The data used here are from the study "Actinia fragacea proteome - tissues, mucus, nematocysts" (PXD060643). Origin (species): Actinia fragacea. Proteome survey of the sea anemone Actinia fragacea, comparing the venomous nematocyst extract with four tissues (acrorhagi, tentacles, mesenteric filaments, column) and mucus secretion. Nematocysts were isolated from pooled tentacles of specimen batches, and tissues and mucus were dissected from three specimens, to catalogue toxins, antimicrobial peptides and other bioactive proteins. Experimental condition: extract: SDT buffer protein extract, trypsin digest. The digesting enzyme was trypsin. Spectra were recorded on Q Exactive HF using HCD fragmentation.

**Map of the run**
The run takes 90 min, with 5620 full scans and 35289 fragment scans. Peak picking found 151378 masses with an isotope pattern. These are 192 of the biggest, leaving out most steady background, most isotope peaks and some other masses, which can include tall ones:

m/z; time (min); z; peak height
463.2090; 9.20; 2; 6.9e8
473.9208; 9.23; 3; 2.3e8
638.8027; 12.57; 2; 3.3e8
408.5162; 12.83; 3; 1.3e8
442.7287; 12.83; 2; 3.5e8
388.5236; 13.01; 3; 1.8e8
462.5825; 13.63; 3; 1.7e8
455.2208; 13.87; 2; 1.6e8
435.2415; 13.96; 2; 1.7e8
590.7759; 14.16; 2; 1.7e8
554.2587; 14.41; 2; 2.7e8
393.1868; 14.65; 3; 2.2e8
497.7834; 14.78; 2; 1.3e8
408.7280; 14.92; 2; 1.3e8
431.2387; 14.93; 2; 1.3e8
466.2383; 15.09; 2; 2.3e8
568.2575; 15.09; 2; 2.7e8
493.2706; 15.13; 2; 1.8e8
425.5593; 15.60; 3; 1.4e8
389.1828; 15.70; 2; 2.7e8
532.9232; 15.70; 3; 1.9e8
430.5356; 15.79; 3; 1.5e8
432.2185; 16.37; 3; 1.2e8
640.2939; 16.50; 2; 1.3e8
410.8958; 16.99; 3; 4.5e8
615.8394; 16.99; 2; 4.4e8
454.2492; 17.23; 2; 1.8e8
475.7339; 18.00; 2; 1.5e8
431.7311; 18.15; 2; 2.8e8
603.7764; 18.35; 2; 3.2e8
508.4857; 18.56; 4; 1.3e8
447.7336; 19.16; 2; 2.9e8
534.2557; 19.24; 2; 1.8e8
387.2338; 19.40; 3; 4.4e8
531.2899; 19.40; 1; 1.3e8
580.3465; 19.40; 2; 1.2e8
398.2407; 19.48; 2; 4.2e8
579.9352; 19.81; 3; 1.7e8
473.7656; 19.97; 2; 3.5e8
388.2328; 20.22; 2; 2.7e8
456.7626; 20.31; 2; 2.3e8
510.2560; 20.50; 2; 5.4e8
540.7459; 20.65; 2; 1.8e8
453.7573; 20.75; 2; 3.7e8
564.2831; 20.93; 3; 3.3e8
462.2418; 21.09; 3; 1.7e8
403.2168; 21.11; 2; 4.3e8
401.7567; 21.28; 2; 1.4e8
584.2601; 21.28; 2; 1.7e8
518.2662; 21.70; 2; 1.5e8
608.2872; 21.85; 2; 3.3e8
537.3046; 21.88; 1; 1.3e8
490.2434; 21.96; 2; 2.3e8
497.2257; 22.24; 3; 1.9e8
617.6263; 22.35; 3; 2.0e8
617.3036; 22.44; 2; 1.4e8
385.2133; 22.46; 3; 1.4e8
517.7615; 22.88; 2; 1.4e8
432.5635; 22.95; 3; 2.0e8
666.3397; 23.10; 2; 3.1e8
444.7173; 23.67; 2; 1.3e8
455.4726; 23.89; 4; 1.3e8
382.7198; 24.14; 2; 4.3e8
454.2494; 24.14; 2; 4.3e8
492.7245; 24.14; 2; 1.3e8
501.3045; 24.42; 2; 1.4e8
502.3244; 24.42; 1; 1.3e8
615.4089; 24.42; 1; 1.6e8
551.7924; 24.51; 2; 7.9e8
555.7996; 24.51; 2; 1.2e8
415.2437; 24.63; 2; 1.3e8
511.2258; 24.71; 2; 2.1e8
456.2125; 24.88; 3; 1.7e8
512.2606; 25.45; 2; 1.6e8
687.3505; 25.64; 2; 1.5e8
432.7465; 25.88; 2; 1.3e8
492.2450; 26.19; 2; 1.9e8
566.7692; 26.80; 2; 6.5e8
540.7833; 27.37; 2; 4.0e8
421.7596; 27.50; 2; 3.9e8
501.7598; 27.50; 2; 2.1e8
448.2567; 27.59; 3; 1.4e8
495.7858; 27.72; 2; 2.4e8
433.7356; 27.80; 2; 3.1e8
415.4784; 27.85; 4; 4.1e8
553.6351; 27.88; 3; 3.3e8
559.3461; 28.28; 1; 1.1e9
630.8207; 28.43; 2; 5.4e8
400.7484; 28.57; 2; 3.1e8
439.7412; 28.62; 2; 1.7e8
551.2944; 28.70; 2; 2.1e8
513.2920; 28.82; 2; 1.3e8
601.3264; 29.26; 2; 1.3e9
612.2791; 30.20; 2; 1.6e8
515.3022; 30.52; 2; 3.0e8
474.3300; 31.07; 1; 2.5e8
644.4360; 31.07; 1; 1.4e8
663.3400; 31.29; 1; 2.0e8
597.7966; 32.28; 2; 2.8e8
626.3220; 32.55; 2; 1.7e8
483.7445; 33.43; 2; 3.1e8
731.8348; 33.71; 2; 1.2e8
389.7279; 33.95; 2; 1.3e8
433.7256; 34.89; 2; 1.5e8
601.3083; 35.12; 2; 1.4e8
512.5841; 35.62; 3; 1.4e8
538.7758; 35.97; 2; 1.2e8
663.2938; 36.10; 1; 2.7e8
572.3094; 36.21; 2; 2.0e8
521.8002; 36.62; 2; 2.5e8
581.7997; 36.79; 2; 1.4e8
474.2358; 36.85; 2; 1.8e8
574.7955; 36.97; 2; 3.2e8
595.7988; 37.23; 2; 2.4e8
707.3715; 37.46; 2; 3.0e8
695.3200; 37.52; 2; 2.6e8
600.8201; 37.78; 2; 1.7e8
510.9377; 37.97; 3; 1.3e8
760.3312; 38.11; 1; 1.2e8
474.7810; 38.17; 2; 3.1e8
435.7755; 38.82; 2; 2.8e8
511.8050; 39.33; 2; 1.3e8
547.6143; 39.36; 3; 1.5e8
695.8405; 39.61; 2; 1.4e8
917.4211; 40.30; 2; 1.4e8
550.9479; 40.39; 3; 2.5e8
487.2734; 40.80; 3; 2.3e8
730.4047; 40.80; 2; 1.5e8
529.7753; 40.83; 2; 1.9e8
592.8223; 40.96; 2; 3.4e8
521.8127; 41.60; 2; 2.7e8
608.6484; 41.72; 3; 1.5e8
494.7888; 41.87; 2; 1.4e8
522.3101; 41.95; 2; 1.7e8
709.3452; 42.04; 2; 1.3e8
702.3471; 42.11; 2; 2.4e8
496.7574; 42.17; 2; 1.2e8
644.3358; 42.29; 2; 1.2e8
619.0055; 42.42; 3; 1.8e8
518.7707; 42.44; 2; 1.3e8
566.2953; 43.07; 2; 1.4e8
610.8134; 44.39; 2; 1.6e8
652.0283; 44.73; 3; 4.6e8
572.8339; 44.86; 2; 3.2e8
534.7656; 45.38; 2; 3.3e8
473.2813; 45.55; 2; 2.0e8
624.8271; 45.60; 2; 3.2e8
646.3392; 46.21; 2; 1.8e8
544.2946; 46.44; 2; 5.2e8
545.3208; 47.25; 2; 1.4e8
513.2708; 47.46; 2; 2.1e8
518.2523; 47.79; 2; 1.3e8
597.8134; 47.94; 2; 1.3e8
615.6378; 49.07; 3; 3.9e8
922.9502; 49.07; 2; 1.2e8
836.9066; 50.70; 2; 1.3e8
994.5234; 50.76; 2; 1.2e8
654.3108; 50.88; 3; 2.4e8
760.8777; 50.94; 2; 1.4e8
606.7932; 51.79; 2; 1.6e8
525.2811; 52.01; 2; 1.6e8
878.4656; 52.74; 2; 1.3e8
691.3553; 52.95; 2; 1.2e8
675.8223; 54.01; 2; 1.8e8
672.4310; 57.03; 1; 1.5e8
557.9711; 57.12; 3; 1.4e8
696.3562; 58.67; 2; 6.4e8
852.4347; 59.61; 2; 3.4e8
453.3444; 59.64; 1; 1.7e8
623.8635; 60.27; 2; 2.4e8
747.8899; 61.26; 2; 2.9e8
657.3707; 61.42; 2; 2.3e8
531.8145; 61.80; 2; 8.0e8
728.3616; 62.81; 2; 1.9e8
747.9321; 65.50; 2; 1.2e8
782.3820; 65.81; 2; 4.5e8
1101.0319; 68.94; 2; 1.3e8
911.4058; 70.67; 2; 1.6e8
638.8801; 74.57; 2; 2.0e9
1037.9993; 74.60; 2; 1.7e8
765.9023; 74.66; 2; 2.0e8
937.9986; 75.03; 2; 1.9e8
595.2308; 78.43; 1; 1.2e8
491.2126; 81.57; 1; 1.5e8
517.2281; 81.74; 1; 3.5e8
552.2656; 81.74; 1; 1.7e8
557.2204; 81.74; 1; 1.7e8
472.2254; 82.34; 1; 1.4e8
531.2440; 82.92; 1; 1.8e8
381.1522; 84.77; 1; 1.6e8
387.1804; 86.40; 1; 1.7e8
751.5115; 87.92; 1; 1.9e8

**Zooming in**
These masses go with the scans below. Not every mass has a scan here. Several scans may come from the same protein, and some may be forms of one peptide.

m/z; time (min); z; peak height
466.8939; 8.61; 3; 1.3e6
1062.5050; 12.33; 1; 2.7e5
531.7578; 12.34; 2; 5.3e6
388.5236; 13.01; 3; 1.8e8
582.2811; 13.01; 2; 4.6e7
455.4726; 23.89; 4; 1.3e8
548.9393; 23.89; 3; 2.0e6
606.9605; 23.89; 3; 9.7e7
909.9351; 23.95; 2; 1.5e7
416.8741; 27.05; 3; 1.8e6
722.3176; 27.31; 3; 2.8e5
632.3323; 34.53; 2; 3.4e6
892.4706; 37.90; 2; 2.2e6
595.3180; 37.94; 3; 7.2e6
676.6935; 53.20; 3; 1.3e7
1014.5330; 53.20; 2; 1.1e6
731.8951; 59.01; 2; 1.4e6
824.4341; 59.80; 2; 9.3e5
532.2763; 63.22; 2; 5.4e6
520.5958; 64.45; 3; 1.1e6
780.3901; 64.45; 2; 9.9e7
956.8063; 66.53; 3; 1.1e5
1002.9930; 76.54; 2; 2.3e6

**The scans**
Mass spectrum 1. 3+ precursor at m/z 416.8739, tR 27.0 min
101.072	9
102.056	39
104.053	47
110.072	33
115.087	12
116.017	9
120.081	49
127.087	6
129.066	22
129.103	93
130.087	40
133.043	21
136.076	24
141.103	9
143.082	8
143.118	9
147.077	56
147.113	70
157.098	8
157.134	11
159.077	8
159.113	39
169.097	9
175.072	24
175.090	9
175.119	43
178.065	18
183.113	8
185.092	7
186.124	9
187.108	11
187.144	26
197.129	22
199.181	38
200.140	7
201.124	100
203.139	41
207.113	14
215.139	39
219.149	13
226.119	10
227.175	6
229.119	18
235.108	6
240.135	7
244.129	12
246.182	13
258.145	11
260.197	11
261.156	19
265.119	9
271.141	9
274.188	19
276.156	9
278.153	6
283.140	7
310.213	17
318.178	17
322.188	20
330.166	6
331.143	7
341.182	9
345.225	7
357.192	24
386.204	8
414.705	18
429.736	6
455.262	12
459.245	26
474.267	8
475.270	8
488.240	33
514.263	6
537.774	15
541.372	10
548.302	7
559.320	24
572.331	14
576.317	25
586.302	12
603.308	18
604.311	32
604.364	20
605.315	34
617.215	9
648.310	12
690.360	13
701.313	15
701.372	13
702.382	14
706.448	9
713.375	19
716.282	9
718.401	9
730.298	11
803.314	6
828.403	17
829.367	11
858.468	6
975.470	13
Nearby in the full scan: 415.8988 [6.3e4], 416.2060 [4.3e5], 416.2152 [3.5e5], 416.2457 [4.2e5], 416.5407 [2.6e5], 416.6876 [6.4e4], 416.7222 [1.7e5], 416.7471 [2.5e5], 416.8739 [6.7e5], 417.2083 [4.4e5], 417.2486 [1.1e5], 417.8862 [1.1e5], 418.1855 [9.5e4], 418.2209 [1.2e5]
Peak labels: y1 at 147.113, y2 at 246.182, y5 at 576.317, y6 at 713.375, y6^2 at 357.192, y7 at 828.403, y7^2 at 414.705, y8 at 975.470, y8^2 at 488.240, y9^2 at 537.774, b2 at 175.072, y1-18 at 129.103, y1-17 at 130.087, a2 at 147.077, int. GC(+57.02)I at 331.143, imm(H) at 110.072, imm(F) at 120.081, imm(C(cam)) at 133.043
Assignment: SSVFDHGC(+57.02)IVK
Confidence: 0.99
Other possibilities: none found

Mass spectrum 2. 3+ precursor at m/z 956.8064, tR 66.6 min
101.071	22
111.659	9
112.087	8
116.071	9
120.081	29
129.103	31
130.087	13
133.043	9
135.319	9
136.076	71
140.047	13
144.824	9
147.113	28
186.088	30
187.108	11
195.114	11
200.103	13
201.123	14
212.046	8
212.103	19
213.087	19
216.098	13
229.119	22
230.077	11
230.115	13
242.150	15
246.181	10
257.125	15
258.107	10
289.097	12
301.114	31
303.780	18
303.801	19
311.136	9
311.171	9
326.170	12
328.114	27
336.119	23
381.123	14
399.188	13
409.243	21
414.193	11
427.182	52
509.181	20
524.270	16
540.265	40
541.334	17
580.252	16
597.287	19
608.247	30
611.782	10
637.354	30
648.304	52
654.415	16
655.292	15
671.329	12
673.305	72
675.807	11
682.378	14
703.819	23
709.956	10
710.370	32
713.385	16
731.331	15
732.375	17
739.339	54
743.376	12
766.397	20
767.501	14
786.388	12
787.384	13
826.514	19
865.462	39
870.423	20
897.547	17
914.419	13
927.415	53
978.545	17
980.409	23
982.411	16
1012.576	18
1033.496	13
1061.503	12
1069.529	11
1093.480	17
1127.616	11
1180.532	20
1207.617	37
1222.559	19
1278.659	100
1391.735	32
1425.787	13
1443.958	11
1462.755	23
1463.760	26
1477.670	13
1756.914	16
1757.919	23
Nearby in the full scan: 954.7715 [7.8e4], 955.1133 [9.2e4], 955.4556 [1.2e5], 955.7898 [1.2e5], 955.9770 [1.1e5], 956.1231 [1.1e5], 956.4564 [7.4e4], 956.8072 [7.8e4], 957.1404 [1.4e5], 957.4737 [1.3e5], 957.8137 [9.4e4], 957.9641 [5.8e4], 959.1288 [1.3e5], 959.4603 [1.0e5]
Peak labels: y1 at 147.113, y2 at 246.181, y3 at 409.243, y4 at 524.270, y5 at 637.354, y6 at 766.397, y7 at 865.462, y8 at 978.545, y10 at 1207.617, y11 at 1278.659, y12 at 1391.735, b3 at 381.123, b4 at 509.181, b5 at 608.247, b8 at 980.409, b12^2 at 703.819, b13 at 1477.670, b13^2 at 739.339, y1-18 at 129.103, y1-17 at 130.087, y16-18 at 1757.919, a5 at 580.252, int. GQA at 257.125, int. AND at 301.114, imm(Q) at 101.071, imm(C(cam)) at 133.043, imm(Y) at 136.076
Assignment: YGC(+57.02)QVKEDLQGQAIANDIVELDYVK
Confidence: 0.99
Other possibilities: none found

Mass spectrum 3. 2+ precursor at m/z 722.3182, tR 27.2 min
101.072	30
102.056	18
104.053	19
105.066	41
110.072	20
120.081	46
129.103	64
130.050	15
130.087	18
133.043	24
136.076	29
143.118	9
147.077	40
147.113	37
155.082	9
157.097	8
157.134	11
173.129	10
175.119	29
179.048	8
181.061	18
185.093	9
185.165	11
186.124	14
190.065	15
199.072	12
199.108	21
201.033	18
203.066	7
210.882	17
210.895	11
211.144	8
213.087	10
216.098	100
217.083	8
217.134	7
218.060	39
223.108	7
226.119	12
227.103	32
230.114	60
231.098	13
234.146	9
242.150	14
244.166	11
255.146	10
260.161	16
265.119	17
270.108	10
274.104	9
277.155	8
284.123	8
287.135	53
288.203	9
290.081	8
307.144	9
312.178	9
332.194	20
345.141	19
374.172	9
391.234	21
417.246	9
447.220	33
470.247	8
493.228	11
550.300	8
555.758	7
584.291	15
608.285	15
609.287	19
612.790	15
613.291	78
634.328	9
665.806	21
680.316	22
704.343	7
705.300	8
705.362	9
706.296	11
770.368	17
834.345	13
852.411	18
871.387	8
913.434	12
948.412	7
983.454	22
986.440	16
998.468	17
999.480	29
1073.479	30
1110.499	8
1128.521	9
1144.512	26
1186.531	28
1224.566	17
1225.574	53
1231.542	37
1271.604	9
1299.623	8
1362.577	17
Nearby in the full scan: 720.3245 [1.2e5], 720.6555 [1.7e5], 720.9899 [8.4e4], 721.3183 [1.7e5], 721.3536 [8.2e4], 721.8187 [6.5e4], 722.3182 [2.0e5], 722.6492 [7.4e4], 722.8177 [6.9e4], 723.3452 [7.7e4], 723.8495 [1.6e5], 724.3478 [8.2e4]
Peak labels: y1 at 147.113, y3 at 391.234, y5 at 608.285, y8 at 998.468, y10 at 1224.566, y10^2 at 612.790, b2 at 218.060, b7 at 834.345, y1-18 at 129.103, y1-17 at 130.087, y2-17 at 277.155, y6-18 at 705.300, y9-17 at 1110.499, a2 at 190.065, imm(E) at 102.056, imm(F) at 120.081, imm(C(cam)) at 133.043, y5 M+1 at 609.287, y10^2 M+1 at 613.291, y8 M+1 at 999.480, y10 M+1 at 1225.574
Assignment: GC(+57.02)PEFKDGC(+57.02)PFK with an M+2 precursor
Confidence: 0.60
Other possibilities: none found

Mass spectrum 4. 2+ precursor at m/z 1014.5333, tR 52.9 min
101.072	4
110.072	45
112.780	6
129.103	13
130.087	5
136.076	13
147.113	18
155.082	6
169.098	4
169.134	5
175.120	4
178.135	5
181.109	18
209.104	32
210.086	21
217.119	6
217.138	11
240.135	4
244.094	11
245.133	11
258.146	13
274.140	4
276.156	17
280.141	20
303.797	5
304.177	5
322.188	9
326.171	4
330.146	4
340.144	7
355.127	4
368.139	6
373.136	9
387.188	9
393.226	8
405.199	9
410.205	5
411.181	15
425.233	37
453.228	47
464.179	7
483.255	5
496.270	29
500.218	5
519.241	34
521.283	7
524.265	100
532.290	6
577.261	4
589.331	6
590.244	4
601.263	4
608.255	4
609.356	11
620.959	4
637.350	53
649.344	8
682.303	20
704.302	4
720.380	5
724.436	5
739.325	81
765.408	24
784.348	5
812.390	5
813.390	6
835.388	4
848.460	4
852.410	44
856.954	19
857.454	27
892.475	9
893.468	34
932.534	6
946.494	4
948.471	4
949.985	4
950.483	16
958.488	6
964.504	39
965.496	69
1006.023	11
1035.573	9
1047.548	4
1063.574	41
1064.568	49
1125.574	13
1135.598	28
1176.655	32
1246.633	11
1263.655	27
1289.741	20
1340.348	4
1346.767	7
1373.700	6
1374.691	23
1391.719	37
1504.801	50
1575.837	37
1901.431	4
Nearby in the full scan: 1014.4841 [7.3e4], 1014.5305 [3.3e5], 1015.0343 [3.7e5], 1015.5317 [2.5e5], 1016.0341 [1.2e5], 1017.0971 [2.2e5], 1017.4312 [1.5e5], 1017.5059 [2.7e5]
Peak labels: y1 at 147.113, y2 at 276.156, y3 at 405.199, y4 at 519.241, y5 at 682.303, y6 at 739.325, y7 at 852.410, y8 at 965.496, y9 at 1064.568, y10 at 1135.598, y11 at 1263.655, y12 at 1391.719, y13 at 1504.801, y14 at 1575.837, y15^2 at 856.954, y16^2 at 892.475, b2 at 245.133, b4 at 453.228, b5 at 524.265, b6 at 637.350, b7 at 765.408, b8 at 893.468, b9 at 964.504, b10 at 1063.574, b10^2 at 532.290, b11 at 1176.655, b12 at 1289.741, b13 at 1346.767, y1-18 at 129.103, y1-17 at 130.087, y2-18 at 258.146, y3-18 at 387.188, y7-17 at 835.388, y8-17 at 948.471, y11-17 at 1246.633, y12-18 at 1373.700, y12-17 at 1374.691, b9-18 at 946.494, a2 at 217.138, a4 at 425.233, a5 at 496.270, a6 at 609.356, a10 at 1035.573, precursor-17^2 at 1006.023, int. AH-28 at 181.109, int. AH at 209.104, int. NE at 244.094, int. AHA at 280.141, int. HAI at 322.188, int. MAH at 340.144, int. NEE-18 at 355.127, int. NEE at 373.136, int. AHAI at 393.226, int. MAHA at 411.181, int. GYNE at 464.179, imm(Q) at 101.072, imm(H) at 110.072, imm(Y) at 136.076, y15^2 M+1 at 857.454
Assignment: IMAHAIQQAVLLGYNEEK
Confidence: 0.99
Other possibilities: none found

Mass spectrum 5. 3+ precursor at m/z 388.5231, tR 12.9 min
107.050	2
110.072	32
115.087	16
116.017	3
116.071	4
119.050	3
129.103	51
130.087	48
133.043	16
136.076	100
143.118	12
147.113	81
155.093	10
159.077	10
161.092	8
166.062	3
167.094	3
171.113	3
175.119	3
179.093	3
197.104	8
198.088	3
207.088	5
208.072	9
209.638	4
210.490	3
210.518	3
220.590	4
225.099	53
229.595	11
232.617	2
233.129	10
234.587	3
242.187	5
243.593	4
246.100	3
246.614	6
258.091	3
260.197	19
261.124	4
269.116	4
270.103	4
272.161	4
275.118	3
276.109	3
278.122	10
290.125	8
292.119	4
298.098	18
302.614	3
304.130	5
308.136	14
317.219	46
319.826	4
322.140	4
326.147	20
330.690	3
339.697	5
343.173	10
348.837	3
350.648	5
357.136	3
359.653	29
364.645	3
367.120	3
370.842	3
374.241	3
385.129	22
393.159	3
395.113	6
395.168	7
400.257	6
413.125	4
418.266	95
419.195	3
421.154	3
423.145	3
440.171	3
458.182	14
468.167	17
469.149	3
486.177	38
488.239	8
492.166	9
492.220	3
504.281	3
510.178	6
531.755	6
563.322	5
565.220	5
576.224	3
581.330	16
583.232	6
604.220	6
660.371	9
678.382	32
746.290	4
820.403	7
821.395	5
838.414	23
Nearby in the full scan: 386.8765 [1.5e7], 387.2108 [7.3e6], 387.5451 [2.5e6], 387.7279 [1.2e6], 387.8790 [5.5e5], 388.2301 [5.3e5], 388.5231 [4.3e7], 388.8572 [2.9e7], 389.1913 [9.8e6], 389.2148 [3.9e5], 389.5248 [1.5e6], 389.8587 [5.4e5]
Peak labels: y1 at 147.113, y2 at 260.197, y3 at 317.219, y4 at 418.266, y4^2 at 209.638, y5 at 581.330, y6 at 678.382, y6^2 at 339.697, y7 at 838.414, y8^2 at 488.239, y9^2 at 531.755, b3 at 326.147, b4 at 486.177, b4^2 at 243.593, b5 at 583.232, b5^2 at 292.119, b6 at 746.290, y1-18 at 129.103, y1-17 at 130.087, y2-18 at 242.187, y4-18 at 400.257, y5-18 at 563.322, y6-18 at 660.371, y6-18^2 at 330.690, y7-18 at 820.403, y7-17 at 821.395, b3-18 at 308.136, b4-18 at 468.167, b4-18^2 at 234.587, b5-18 at 565.220, b6-18^2 at 364.645, a2 at 161.092, a4 at 458.182, int. GL-28 at 143.118, int. TG at 159.077, int. GL at 171.113, int. SH-28 at 197.104, int. SH-18 at 207.088, int. SH at 225.099, int. PY-28 at 233.129, int. C(+57.02)P at 258.091, int. PY at 261.124, int. HC(+57.02)-28 at 270.103, int. TGL at 272.161, int. HC(+57.02) at 298.098, int. YTG-18 at 304.130, int. YTG at 322.140, int. SHC(+57.02)-18 at 367.120, int. SHC(+57.02) at 385.129, int. PYTG at 419.195, int. C(+57.02)PY at 421.154, imm(H) at 110.072, imm(C(cam)) at 133.043, imm(Y) at 136.076
Assignment: TSHC(+57.02)PYTGLK
Confidence: 0.99
Other possibilities: none found

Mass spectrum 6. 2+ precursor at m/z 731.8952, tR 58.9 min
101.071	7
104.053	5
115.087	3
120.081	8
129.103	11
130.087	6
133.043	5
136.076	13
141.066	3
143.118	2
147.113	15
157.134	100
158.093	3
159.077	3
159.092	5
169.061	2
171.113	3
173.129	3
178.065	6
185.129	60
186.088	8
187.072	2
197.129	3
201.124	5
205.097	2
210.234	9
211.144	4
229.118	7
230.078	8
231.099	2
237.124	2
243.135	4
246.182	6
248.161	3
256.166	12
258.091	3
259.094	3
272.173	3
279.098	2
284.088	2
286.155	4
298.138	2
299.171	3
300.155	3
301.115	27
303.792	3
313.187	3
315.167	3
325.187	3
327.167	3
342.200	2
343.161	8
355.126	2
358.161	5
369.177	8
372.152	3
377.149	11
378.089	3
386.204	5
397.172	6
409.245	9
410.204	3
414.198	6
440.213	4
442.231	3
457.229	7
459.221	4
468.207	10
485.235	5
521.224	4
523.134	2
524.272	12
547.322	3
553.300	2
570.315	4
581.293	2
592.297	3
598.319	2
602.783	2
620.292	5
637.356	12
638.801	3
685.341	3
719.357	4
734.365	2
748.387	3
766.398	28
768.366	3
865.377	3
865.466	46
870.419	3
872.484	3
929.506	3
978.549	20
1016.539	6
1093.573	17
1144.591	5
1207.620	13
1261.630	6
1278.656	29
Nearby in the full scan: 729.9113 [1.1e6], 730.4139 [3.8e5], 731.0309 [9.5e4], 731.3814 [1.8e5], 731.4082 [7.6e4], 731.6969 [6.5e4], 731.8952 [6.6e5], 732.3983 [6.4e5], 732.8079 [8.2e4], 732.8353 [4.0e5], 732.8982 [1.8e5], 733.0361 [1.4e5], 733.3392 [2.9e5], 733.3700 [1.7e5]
Against scan 2, this peptide measures about 1405.62 Da lighter. Shared peaks include that scan's y3, y4, y5, y6, y7, y8, y10 and y11.
Peak labels: y1 at 147.113, y2 at 246.182, y3 at 409.245, y4 at 524.272, y5 at 637.356, y6 at 766.398, y7 at 865.466, y8 at 978.549, y9 at 1093.573, y10 at 1207.620, y11 at 1278.656, b2 at 185.129, b3 at 256.166, b5 at 485.235, b6 at 598.319, y1-18 at 129.103, y1-17 at 130.087, y6-18 at 748.387, y11-17 at 1261.630, b5-17 at 468.207, b6-17 at 581.293, a2 at 157.134, int. AN-28 at 158.093, int. AN at 186.088, int. DI-28 at 201.124, int. DI at 229.118, int. ND at 230.078, int. EL at 243.135, int. DY at 279.098, int. IAN at 299.171, int. AND at 301.115, int. IVE at 342.200, int. NDI at 343.161, int. ELD at 358.161, int. IAND at 414.198, int. NDIV at 442.231, int. DIVE at 457.229, int. ELDY at 521.224, imm(Y) at 136.076
Assignment: AIANDIVELDYVK
Confidence: 0.99
Other possibilities: none found

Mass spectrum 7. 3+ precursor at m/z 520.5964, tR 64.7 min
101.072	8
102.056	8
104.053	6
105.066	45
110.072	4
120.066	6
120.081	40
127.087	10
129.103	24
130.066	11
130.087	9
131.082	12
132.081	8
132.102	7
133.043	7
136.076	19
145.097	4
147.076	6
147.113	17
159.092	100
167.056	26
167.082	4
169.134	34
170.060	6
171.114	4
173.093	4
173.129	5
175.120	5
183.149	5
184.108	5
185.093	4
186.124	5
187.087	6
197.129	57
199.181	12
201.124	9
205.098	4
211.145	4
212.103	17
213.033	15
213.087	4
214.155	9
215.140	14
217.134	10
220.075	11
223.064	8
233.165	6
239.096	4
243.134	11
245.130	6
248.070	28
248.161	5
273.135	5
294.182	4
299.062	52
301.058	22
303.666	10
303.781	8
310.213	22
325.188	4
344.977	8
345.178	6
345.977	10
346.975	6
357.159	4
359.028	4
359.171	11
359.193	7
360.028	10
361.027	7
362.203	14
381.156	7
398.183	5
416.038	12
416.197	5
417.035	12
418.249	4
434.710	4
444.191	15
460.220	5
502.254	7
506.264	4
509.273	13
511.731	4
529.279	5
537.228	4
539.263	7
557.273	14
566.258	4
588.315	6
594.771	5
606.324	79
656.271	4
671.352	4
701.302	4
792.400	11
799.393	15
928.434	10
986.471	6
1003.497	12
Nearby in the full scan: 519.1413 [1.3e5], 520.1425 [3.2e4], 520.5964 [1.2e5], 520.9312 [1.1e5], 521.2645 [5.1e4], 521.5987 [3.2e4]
Peak labels: y1 at 147.113, y2 at 248.161, y3 at 362.203, y4 at 509.273, y5 at 606.324, y5^2 at 303.666, y6 at 792.400, y8 at 1003.497, y8^2 at 502.254, b2 at 248.070, b4 at 444.191, b5 at 557.273, y1-18 at 129.103, y1-17 at 130.087, y3-17 at 345.178, y3-17^2 at 173.093, y5-18 at 588.315, y8-17 at 986.471, b5-18 at 539.263, a2 at 220.075, a4 at 416.197, a5 at 529.279, int. PVL at 310.213, int. LPN at 325.188, int. C(+57.02)PV at 357.159, int. PFN at 359.171, int. PNW at 398.183, int. PFNT at 460.220, imm(F) at 120.081, imm(C(cam)) at 133.043, imm(W) at 159.092
Assignment: SC(+57.02)PVLPNWPFNTK
Confidence: 0.99
Other possibilities: none found

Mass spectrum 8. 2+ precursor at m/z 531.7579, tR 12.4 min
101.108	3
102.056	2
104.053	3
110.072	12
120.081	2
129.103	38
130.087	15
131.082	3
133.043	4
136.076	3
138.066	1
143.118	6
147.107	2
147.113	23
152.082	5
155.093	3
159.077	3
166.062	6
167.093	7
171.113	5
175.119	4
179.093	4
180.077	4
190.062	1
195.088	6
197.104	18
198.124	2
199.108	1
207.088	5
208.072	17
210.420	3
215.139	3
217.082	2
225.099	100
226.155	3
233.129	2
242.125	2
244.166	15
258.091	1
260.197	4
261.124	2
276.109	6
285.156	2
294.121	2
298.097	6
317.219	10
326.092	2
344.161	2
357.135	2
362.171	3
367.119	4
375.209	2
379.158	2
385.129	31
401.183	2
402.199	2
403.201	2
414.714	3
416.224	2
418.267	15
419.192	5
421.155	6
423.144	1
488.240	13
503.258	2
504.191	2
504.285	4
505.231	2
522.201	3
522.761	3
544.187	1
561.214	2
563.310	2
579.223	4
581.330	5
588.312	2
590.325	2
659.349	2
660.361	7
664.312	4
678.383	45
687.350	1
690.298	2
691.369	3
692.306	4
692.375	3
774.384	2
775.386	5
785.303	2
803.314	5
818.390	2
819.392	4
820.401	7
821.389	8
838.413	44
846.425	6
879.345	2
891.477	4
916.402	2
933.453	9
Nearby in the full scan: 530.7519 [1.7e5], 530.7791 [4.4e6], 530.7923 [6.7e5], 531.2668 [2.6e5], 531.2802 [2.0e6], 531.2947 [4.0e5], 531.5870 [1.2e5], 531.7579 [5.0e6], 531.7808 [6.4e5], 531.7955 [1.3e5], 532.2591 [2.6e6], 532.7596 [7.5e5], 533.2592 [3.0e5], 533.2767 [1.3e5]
Relative to scan 5, this peptide measures about 101.05 Da lighter. The peaks in common include that scan's y1, y2, y3, y4, y5, y6, y7 and y8^2. Moved by the same mass: scan 5's b3 to 225.099 (b2 here), b4 to 385.129 (b3 here).
Peak labels: y1 at 147.113, y2 at 260.197, y3 at 317.219, y4 at 418.267, y5 at 581.330, y6 at 678.383, y7 at 838.413, y8^2 at 488.240, b2 at 225.099, b3 at 385.129, b7 at 803.314, b8 at 916.402, y1-18 at 129.103, y1-17 at 130.087, y7-18 at 820.401, y7-17 at 821.389, b2-18 at 207.088, b3-18 at 367.119, b7-18 at 785.303, a2 at 197.104, a3 at 357.135, int. TG-28 at 131.082, int. GL-28 at 143.118, int. TG at 159.077, int. GL at 171.113, int. PY-28 at 233.129, int. C(+57.02)P at 258.091, int. PY at 261.124, int. HC(+57.02) at 298.097, int. PYT-18 at 344.161, int. PYT at 362.171, int. PYTG at 419.192, int. C(+57.02)PY at 421.155, int. C(+57.02)PYT at 522.201, imm(K) at 101.108, imm(H) at 110.072, imm(C(cam)) at 133.043, imm(Y) at 136.076
Assignment: SHC(+57.02)PYTGLK
Confidence: 0.99
Other possibilities: none found

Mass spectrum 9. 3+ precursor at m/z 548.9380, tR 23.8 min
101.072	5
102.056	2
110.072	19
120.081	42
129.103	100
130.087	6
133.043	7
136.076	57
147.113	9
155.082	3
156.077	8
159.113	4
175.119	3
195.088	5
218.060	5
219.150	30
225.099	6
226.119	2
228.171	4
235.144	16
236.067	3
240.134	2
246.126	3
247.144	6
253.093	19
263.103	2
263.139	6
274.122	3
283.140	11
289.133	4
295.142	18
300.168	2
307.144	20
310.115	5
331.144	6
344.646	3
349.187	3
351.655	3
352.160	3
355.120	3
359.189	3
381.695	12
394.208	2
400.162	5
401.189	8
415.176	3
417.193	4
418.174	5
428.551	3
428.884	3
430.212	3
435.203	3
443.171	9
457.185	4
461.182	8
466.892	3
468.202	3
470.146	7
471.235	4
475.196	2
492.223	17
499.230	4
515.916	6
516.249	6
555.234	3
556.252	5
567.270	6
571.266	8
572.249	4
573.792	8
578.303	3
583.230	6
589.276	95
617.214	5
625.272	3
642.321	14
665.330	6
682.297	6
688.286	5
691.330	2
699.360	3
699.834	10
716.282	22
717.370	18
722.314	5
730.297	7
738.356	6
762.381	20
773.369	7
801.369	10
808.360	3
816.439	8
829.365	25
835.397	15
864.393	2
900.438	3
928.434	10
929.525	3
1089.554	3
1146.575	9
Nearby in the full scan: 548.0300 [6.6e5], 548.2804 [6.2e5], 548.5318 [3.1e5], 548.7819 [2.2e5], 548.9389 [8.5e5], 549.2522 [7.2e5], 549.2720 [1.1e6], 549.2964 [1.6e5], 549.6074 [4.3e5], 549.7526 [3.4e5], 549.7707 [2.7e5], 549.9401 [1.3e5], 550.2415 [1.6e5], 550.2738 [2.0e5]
Peak labels: y1 at 147.113, y2 at 307.144, y3 at 435.203, y4 at 492.223, y5 at 589.276, y5^2 at 295.142, y6 at 717.370, y6^2 at 359.189, y7 at 816.439, y8 at 929.525, y9 at 1089.554, y10 at 1146.575, y10^2 at 573.792, y11^2 at 642.321, y11^3 at 428.551, y12^2 at 699.834, y12^3 at 466.892, y13^2 at 773.369, y13^3 at 515.916, b2 at 247.144, b4 at 499.230, b5 at 556.252, b6 at 716.282, b7 at 829.365, b8 at 928.434, y1-18 at 129.103, y1-17 at 130.087, y2-18 at 289.133, y3-18 at 417.193, y3-17 at 418.174, y4-17 at 475.196, y5-17 at 572.249, a2 at 219.150, a4 at 471.235, a6 at 688.286, a7 at 801.369, a8 at 900.438, int. PG at 155.082, int. HG at 195.088, int. GC(+57.02) at 218.060, int. DH-28 at 225.099, int. VK at 228.171, int. C(+57.02)I-28 at 246.126, int. DH at 253.093, int. FD at 263.103, int. C(+57.02)I at 274.122, int. PGQ at 283.140, int. DHG at 310.115, int. GC(+57.02)I at 331.144, int. HGC(+57.02) at 355.120, int. FDH at 400.162, int. GC(+57.02)IV at 430.212, int. PGQC(+57.02) at 443.171, int. FDHG at 457.185, int. HGC(+57.02)I at 468.202, int. DHGC(+57.02) at 470.146, imm(Q) at 101.072, imm(H) at 110.072, imm(F) at 120.081, imm(C(cam)) at 133.043, y11^3 M+1 at 428.884, y13^3 M+1 at 516.249
Assignment: VFDHGC(+57.02)IVKPGQC(+57.02)K
Confidence: 0.99
Other possibilities: none found

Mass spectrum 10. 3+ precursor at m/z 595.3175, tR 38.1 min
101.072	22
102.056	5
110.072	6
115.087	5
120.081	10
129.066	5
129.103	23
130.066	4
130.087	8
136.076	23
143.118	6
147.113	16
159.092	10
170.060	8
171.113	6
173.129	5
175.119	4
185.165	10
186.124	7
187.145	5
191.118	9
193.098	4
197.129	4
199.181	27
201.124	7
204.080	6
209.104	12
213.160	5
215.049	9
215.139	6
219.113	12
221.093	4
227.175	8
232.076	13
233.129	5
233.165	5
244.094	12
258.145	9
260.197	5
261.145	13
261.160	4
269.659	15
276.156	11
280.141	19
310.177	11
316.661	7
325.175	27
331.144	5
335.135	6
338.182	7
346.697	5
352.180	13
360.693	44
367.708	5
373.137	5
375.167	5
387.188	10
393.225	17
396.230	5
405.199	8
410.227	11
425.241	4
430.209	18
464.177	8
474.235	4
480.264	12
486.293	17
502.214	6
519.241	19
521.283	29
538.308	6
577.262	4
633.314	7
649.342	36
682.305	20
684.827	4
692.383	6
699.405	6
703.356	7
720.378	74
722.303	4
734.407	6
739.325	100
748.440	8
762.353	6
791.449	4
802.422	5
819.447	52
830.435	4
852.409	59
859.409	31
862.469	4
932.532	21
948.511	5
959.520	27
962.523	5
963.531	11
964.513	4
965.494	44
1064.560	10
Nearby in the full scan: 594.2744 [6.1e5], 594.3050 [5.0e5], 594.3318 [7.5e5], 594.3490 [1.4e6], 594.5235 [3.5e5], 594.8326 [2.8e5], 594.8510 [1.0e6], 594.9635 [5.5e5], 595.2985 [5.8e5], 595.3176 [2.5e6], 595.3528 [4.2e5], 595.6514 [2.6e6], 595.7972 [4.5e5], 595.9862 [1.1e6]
Against scan 4, the neutral mass is about 244.12 Da lighter. The peaks in common include that scan's y2, y3, y4, y5, y6, y7, y8 and y9. Moved by the same mass: that scan's b4 to 209.104 (b2 here), b5 to 280.141 (b3 here), b6 to 393.225 (b4 here), b7 to 521.283 (b5 here), b8 to 649.342 (b6 here).
Peak labels: y1 at 147.113, y2 at 276.156, y3 at 405.199, y4 at 519.241, y5 at 682.305, y6 at 739.325, y7 at 852.409, y8 at 965.494, y9 at 1064.560, b2 at 209.104, b3 at 280.141, b4 at 393.225, b5 at 521.283, b5^2 at 261.145, b6 at 649.342, b6^2 at 325.175, b7 at 720.378, b7^2 at 360.693, b8 at 819.447, b8^2 at 410.227, b9 at 932.532, y1-18 at 129.103, y1-17 at 130.087, y2-18 at 258.145, y2-17^2 at 130.066, y3-18 at 387.188, y4-17 at 502.214, y6-17 at 722.303, b6-17^2 at 316.661, b7-17 at 703.356, b7-17^2 at 352.180, b8-17 at 802.422, a7 at 692.383, a8 at 791.449, int. AV-28 at 143.118, int. AV at 171.113, int. VL-28 at 185.165, int. GY-28 at 193.098, int. LL-28 at 199.181, int. VL at 213.160, int. GY at 221.093, int. LL at 227.175, int. NE at 244.094, int. GYN at 335.135, int. NEE at 373.137, int. GYNE at 464.177, imm(Q) at 101.072, imm(E) at 102.056, imm(H) at 110.072, imm(Y) at 136.076
Assignment: AHAIQQAVLLGYNEEK
Confidence: 0.99
Other possibilities: none found

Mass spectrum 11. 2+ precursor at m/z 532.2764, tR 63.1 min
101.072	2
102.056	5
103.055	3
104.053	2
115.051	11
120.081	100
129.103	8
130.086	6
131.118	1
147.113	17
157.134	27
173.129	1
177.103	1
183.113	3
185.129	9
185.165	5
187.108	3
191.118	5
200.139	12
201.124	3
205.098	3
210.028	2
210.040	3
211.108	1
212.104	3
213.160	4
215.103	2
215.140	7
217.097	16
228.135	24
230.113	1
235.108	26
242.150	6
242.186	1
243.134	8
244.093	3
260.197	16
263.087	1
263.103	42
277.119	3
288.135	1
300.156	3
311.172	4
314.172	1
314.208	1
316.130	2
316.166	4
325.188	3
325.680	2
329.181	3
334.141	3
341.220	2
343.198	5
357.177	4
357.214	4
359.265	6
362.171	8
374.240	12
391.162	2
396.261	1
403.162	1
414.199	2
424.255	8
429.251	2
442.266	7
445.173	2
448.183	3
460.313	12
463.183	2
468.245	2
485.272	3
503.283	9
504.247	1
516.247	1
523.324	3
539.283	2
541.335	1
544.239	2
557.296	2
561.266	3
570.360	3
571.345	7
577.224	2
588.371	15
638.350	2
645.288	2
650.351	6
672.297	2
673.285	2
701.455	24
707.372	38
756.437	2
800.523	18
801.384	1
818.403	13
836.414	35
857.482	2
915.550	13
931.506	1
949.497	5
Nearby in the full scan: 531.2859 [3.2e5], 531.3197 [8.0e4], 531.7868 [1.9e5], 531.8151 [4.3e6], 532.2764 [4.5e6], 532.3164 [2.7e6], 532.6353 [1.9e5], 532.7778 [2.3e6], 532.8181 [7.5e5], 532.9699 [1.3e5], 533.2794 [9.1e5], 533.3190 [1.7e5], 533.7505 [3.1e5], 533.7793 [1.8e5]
Peak labels: y4 at 374.240, y5 at 503.283, y6 at 650.351, y6^2 at 325.680, y8 at 836.414, y9 at 949.497, b2 at 228.135, b4 at 414.199, b5 at 561.266, y4-17 at 357.214, y5-18 at 485.272, y8-18 at 818.403, b2-17 at 211.108, b5-17 at 544.239, b6-18 at 672.297, b6-17 at 673.285, a2 at 200.139, int. IGE at 300.156, int. GEF-18 at 316.130, int. GEF at 334.141, int. GEFE at 463.183, imm(E) at 102.056, imm(F) at 120.081
Assignment: NIGEFEGKLG
Confidence: 0.50
Other possibilities: NIEGFEGKLG 0.45

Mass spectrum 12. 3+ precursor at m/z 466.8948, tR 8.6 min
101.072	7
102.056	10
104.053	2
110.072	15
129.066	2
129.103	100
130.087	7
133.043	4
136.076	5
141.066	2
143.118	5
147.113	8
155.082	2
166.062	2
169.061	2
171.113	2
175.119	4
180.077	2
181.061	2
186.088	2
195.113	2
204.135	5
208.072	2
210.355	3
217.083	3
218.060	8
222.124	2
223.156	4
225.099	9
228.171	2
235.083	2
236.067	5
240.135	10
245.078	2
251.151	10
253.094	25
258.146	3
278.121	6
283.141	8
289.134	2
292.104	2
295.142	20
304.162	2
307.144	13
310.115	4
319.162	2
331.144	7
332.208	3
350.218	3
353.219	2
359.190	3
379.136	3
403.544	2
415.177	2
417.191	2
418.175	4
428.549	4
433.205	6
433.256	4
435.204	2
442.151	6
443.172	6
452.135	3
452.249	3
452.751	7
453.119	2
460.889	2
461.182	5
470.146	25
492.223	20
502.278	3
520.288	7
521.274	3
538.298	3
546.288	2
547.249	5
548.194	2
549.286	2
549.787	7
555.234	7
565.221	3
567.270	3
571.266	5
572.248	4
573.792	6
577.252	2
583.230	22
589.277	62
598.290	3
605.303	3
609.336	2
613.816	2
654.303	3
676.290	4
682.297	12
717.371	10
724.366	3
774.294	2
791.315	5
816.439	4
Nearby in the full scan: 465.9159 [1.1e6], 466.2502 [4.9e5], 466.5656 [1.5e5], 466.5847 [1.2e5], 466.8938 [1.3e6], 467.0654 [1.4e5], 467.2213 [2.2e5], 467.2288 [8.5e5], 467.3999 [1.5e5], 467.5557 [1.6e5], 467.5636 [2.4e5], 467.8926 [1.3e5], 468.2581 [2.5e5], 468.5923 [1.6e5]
Relative to scan 9, this peptide measures about 246.13 Da lighter. Shared peaks include that scan's y4, y5, y5^2, y6, y6^2, y7, y10^2 and y11^3. Moved by the same mass: scan 9's b4 to 253.094 (b2 here), b5 to 310.115 (b3 here), b6 to 470.146 (b4 here), b7 to 583.230 (b5 here), b8 to 682.297 (b6 here).
Peak labels: y1 at 147.113, y2 at 307.144, y3 at 435.204, y4 at 492.223, y5 at 589.277, y5^2 at 295.142, y6 at 717.371, y6^2 at 359.190, y7 at 816.439, y10^2 at 573.792, y11^3 at 428.549, b2 at 253.094, b3 at 310.115, b4 at 470.146, b5 at 583.230, b6 at 682.297, y1-18 at 129.103, y1-17 at 130.087, y2-18 at 289.134, y3-18 at 417.191, y3-17 at 418.175, y5-17 at 572.248, b2-18 at 235.083, b3-18 at 292.104, b4-18 at 452.135, b5-18 at 565.221, a2 at 225.099, a4 at 442.151, a5 at 555.234, a6 at 654.303, precursor-18^3 at 460.889, int. PG at 155.082, int. GQ at 186.088, int. GC(+57.02) at 218.060, int. VK at 228.171, int. PGQ at 283.141, int. GC(+57.02)I at 331.144, int. PGQC(+57.02) at 443.172, imm(Q) at 101.072, imm(H) at 110.072, imm(C(cam)) at 133.043
Assignment: DHGC(+57.02)IVKPGQC(+57.02)K
Confidence: 0.99
Other possibilities: none found

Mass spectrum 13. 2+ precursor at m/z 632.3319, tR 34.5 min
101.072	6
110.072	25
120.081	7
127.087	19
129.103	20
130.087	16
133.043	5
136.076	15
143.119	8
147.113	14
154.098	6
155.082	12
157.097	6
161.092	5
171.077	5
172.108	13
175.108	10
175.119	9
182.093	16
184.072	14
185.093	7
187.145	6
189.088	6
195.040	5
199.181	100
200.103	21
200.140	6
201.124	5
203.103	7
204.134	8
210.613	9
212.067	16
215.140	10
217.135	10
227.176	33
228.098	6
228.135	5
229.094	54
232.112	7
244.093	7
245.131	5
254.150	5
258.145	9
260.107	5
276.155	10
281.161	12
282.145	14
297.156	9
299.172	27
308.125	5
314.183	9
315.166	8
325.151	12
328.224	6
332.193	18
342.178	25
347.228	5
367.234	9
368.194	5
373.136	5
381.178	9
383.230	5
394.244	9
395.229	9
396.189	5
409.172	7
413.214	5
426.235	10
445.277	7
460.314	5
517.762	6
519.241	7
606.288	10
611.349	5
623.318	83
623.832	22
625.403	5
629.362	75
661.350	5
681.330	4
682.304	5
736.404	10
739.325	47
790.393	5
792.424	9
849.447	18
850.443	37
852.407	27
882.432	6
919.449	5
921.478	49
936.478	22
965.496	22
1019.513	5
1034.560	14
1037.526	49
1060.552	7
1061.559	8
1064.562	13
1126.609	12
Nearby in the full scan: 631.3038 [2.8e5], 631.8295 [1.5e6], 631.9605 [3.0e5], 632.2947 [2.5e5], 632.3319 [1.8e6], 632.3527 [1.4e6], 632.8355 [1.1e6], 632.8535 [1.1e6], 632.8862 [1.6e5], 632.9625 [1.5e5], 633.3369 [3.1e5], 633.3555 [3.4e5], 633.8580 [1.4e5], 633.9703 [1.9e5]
Relative to scan 10, the neutral mass is about 520.28 Da lighter. The peaks in common include scan 10's y1, y2, y4, y5, y6, y7, y8 and y9. Shifted by that mass: scan 10's b7 to 200.103 (b2 here), b8 to 299.172 (b3 here).
Peak labels: y1 at 147.113, y2 at 276.155, y4 at 519.241, y5 at 682.304, y6 at 739.325, y7 at 852.407, y8 at 965.496, y9 at 1064.562, b2 at 200.103, b3 at 299.172, y1-18 at 129.103, y1-17 at 130.087, y2-18 at 258.145, b2-18 at 182.093, b3-18 at 281.161, b3-17 at 282.145, b4-18 at 394.244, b4-17 at 395.229, a1 at 101.072, a2 at 172.108, int. NEE at 373.136, imm(Y) at 136.076
Assignment: QAVLLGYNEEK
Confidence: 0.99
Other possibilities: none found

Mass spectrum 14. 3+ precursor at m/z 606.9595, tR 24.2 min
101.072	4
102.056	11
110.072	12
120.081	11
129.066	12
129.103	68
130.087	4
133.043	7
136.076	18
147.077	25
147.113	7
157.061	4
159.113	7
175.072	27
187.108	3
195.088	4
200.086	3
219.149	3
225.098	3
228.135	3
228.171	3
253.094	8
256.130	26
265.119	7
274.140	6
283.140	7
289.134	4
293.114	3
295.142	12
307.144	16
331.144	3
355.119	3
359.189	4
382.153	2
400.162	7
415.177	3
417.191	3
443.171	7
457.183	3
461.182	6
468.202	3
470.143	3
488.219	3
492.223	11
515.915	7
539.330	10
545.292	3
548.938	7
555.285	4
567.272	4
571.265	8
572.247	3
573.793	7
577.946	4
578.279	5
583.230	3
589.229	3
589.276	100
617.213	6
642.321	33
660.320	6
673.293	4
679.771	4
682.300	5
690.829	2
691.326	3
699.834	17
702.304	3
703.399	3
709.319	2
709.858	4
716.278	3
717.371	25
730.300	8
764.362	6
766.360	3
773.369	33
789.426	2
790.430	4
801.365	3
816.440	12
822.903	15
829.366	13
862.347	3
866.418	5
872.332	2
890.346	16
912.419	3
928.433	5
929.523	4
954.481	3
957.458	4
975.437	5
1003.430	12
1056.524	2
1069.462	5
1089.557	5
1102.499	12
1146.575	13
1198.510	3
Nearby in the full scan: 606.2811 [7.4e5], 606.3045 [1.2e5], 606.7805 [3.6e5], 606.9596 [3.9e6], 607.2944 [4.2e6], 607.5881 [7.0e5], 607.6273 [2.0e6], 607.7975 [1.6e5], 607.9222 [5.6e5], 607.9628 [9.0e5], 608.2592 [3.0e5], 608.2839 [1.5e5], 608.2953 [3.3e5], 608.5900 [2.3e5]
Relative to scan 9, this peptide measures about 174.06 Da heavier. The two peak together, so the shorter may have broken off the longer in the ion source. Recurring here: scan 9's y8, y9, y10, y10^2, y11^2, y12^2, y13^2 and y13^3. Shifted by that mass: that scan's b4 to 673.293 (b6 here), b6 to 890.346 (b8 here), b7 to 1003.430 (b9 here), b8 to 1102.499 (b10 here).
Peak labels: y1 at 147.113, y2 at 307.144, y4 at 492.223, y5 at 589.276, y5^2 at 295.142, y6 at 717.371, y6^2 at 359.189, y7 at 816.440, y8 at 929.523, y9 at 1089.557, y10 at 1146.575, y10^2 at 573.793, y11^2 at 642.321, y12^2 at 699.834, y13^2 at 773.369, y13^3 at 515.915, y14^2 at 822.903, y14^3 at 548.938, y15^2 at 866.418, y15^3 at 577.946, b2 at 175.072, b3 at 274.140, b6 at 673.293, b8 at 890.346, b9 at 1003.430, b10 at 1102.499, y1-18 at 129.103, y1-17 at 130.087, y2-18 at 289.134, y3-18 at 417.191, y5-17 at 572.247, y12-18^2 at 690.829, y12-17^2 at 691.326, y13-18^2 at 764.362, b2-18 at 157.061, b3-18 at 256.130, b8-18 at 872.332, a2 at 147.077, a8 at 862.347, a9 at 975.437, int. SV-28 at 159.113, int. SV at 187.108, int. HG at 195.088, int. DH-28 at 225.098, int. VK at 228.171, int. DH at 253.094, int. PGQ at 283.140, int. GC(+57.02)I at 331.144, int. HGC(+57.02) at 355.119, int. FDH at 400.162, int. PGQC(+57.02) at 443.171, int. FDHG at 457.183, int. HGC(+57.02)I at 468.202, int. DHGC(+57.02) at 470.143, imm(Q) at 101.072, imm(H) at 110.072, imm(F) at 120.081, imm(C(cam)) at 133.043, y15^3 M+1 at 578.279
Assignment: SSVFDHGC(+57.02)IVKPGQC(+57.02)K
Confidence: 0.99
Other possibilities: none found

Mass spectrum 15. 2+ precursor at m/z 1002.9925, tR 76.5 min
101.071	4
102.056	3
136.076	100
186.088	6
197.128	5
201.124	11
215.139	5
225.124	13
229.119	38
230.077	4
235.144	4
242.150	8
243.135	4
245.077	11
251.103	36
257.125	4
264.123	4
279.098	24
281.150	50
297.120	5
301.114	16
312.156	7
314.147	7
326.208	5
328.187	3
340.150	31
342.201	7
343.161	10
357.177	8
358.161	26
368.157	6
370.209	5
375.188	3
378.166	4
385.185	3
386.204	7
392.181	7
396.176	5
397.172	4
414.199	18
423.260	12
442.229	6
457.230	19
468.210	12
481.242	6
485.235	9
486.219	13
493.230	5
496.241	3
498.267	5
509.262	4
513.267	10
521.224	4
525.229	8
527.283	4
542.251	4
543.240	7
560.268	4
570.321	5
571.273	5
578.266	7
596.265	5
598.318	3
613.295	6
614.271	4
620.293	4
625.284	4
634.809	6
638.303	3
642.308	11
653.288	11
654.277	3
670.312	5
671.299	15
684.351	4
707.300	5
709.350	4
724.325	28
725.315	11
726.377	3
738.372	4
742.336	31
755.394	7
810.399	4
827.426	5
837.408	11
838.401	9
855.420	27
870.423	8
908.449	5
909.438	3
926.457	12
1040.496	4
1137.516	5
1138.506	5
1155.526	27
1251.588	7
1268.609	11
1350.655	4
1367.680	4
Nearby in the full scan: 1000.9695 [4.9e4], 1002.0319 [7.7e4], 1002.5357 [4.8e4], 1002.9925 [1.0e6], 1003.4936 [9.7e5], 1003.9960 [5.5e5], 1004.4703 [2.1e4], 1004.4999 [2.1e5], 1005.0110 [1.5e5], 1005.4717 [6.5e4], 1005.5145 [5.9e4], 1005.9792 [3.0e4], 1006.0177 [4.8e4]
Peak labels: y2 at 281.150, y3 at 396.176, y4 at 509.262, y5 at 638.303, b2 at 245.077, b3 at 358.161, b4 at 486.219, b5 at 543.240, b6 at 671.299, b7 at 742.336, b8 at 855.420, b9 at 926.457, b10 at 1040.496, b11 at 1155.526, b12 at 1268.609, b13 at 1367.680, y3-18 at 378.166, y5-18 at 620.293, b3-18 at 340.150, b4-18 at 468.210, b5-18 at 525.229, b6-18 at 653.288, b6-17 at 654.277, b7-18 at 724.325, b7-17 at 725.315, b8-18 at 837.408, b8-17 at 838.401, b9-18 at 908.449, b9-17 at 909.438, b11-18 at 1137.516, b11-17 at 1138.506, b12-17 at 1251.588, b13-17 at 1350.655, a1 at 102.056, a8 at 827.426, int. QG at 186.088, int. DL-28 at 201.124, int. EL-28 at 215.139, int. EL-18 at 225.124, int. DL at 229.119, int. ND at 230.077, int. LQ at 242.150, int. EL at 243.135, int. DY-28 at 251.103, int. GQA at 257.125, int. DY at 279.098, int. AND at 301.114, int. QGQ at 314.147, int. DIV at 328.187, int. IVE at 342.201, int. NDI at 343.161, int. DLQ at 357.177, int. GQAI at 370.209, int. QGQA at 385.185, int. LDY at 392.181, int. DLQG at 414.199, int. NDIV at 442.229, int. DIVE at 457.230, int. ELDY at 521.224, imm(Q) at 101.071, imm(Y) at 136.076
Assignment: EDLQGQAIANDIVELDYV
Confidence: 0.99
Other possibilities: none found

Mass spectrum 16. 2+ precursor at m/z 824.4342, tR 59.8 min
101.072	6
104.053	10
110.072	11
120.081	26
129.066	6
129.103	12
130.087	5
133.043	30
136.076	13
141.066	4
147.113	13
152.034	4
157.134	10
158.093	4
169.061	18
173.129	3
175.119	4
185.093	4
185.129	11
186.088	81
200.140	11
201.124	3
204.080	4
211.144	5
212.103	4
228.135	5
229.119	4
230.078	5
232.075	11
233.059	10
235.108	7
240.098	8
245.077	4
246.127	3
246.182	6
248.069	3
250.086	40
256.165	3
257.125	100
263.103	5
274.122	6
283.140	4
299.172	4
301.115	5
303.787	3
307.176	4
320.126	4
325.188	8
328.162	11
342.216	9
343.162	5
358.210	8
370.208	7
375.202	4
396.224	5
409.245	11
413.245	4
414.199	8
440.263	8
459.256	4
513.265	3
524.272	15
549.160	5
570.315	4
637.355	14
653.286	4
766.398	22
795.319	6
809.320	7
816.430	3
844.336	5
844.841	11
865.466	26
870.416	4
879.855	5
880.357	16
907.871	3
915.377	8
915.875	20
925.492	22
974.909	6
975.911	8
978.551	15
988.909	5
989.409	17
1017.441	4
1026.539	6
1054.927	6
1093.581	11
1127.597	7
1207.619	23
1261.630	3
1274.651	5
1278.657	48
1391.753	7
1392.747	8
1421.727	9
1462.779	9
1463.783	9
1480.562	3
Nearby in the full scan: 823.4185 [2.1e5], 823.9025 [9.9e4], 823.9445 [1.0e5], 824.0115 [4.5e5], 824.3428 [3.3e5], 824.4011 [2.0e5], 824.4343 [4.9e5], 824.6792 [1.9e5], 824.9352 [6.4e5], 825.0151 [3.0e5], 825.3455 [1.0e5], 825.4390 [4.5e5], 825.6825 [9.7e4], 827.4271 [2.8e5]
Relative to scan 6, the neutral mass is about 185.08 Da heavier. Recurring here: that scan's y4, y5, y6, y7, y8, y9, y10 and y11. Moved by the same mass: that scan's b2 to 370.208 (b4 here).
Peak labels: y1 at 147.113, y2 at 246.182, y3 at 409.245, y4 at 524.272, y5 at 637.355, y6 at 766.398, y7 at 865.466, y8 at 978.551, y9 at 1093.581, y10 at 1207.619, y11 at 1278.657, y12 at 1391.753, y13 at 1462.779, b2 at 186.088, b3 at 257.125, b4 at 370.208, y1-18 at 129.103, y1-17 at 130.087, y11-17 at 1261.630, b2-17 at 169.061, b3-17 at 240.098, b7-17 at 653.286, a2 at 158.093, a4 at 342.216, int. AI-28 at 157.134, int. AI at 185.129, int. DI-28 at 201.124, int. DI at 229.119, int. ND at 230.078, int. AIA at 256.165, int. IAN at 299.172, int. AND at 301.115, int. NDI at 343.162, int. IAND at 414.199, imm(Q) at 101.072, imm(Y) at 136.076, y12 M+1 at 1392.747, y13 M+1 at 1463.783
Assignment: GQAIANDIVELDYVK
Confidence: 0.99
Other possibilities: none found

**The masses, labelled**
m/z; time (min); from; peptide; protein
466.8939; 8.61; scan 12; DHGC(+57.02)IVKPGQC(+57.02)K; Uncharacterized protein LOC116290938 (A0A6P8HMQ5)
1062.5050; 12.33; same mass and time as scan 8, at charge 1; SHC(+57.02)PYTGLK; Uncharacterized protein LOC116290938 (A0A6P8HMQ5)
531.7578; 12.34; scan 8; SHC(+57.02)PYTGLK; Uncharacterized protein LOC116290938 (A0A6P8HMQ5)
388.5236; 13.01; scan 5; TSHC(+57.02)PYTGLK; Uncharacterized protein LOC116290938 (A0A6P8HMQ5)
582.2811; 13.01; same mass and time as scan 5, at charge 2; TSHC(+57.02)PYTGLK; Uncharacterized protein LOC116290938 (A0A6P8HMQ5)
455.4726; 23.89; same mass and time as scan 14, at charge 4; SSVFDHGC(+57.02)IVKPGQC(+57.02)K; Uncharacterized protein LOC116290938 (A0A6P8HMQ5)
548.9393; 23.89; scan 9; VFDHGC(+57.02)IVKPGQC(+57.02)K; Uncharacterized protein LOC116290938 (A0A6P8HMQ5)
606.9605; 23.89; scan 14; SSVFDHGC(+57.02)IVKPGQC(+57.02)K; Uncharacterized protein LOC116290938 (A0A6P8HMQ5)
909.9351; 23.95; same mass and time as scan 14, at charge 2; SSVFDHGC(+57.02)IVKPGQC(+57.02)K; Uncharacterized protein LOC116290938 (A0A6P8HMQ5)
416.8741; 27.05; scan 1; SSVFDHGC(+57.02)IVK; Uncharacterized protein LOC116290938 (A0A6P8HMQ5)
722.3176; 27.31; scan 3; GC(+57.02)PEFKDGC(+57.02)PFK with an M+2 precursor (uncertain); a variant or close relative of Uncharacterized protein LOC116290938 (A0A6P8HMQ5), if the peptide is right
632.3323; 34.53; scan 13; QAVLLGYNEEK; Uncharacterized protein LOC116290938 (A0A6P8HMQ5)
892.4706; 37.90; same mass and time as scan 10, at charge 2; AHAIQQAVLLGYNEEK; Uncharacterized protein LOC116290938 (A0A6P8HMQ5)
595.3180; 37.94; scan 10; AHAIQQAVLLGYNEEK; Uncharacterized protein LOC116290938 (A0A6P8HMQ5)
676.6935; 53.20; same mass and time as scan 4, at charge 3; IMAHAIQQAVLLGYNEEK; Uncharacterized protein LOC116290938 (A0A6P8HMQ5)
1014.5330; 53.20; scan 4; IMAHAIQQAVLLGYNEEK; Uncharacterized protein LOC116290938 (A0A6P8HMQ5)
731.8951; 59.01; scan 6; AIANDIVELDYVK; a variant or close relative of Uncharacterized protein LOC116290938 (A0A6P8HMQ5)
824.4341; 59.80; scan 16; GQAIANDIVELDYVK; a variant or close relative of Uncharacterized protein LOC116290938 (A0A6P8HMQ5)
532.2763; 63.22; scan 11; NIGEFEGKLG (uncertain); a variant or close relative of Uncharacterized protein LOC116290938 (A0A6P8HMQ5), if the peptide is right
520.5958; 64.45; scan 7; SC(+57.02)PVLPNWPFNTK; Uncharacterized protein LOC116290938 (A0A6P8HMQ5)
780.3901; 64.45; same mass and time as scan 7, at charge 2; SC(+57.02)PVLPNWPFNTK; Uncharacterized protein LOC116290938 (A0A6P8HMQ5)
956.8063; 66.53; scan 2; YGC(+57.02)QVKEDLQGQAIANDIVELDYVK; a variant or close relative of Uncharacterized protein LOC116290938 (A0A6P8HMQ5)
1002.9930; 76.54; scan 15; EDLQGQAIANDIVELDYV; a variant or close relative of Uncharacterized protein LOC116290938 (A0A6P8HMQ5)

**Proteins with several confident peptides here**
- Scans 1, 2, 4, 5, 6, 7, 8, 9, 10, 12, 13, 14, 15 and 16: 14 peptides of Uncharacterized protein LOC116290938 (LOC116290938, A0A6P8HMQ5, Actinia tenebrosa) or of its close relatives. Scans 3 and 11 may belong here too.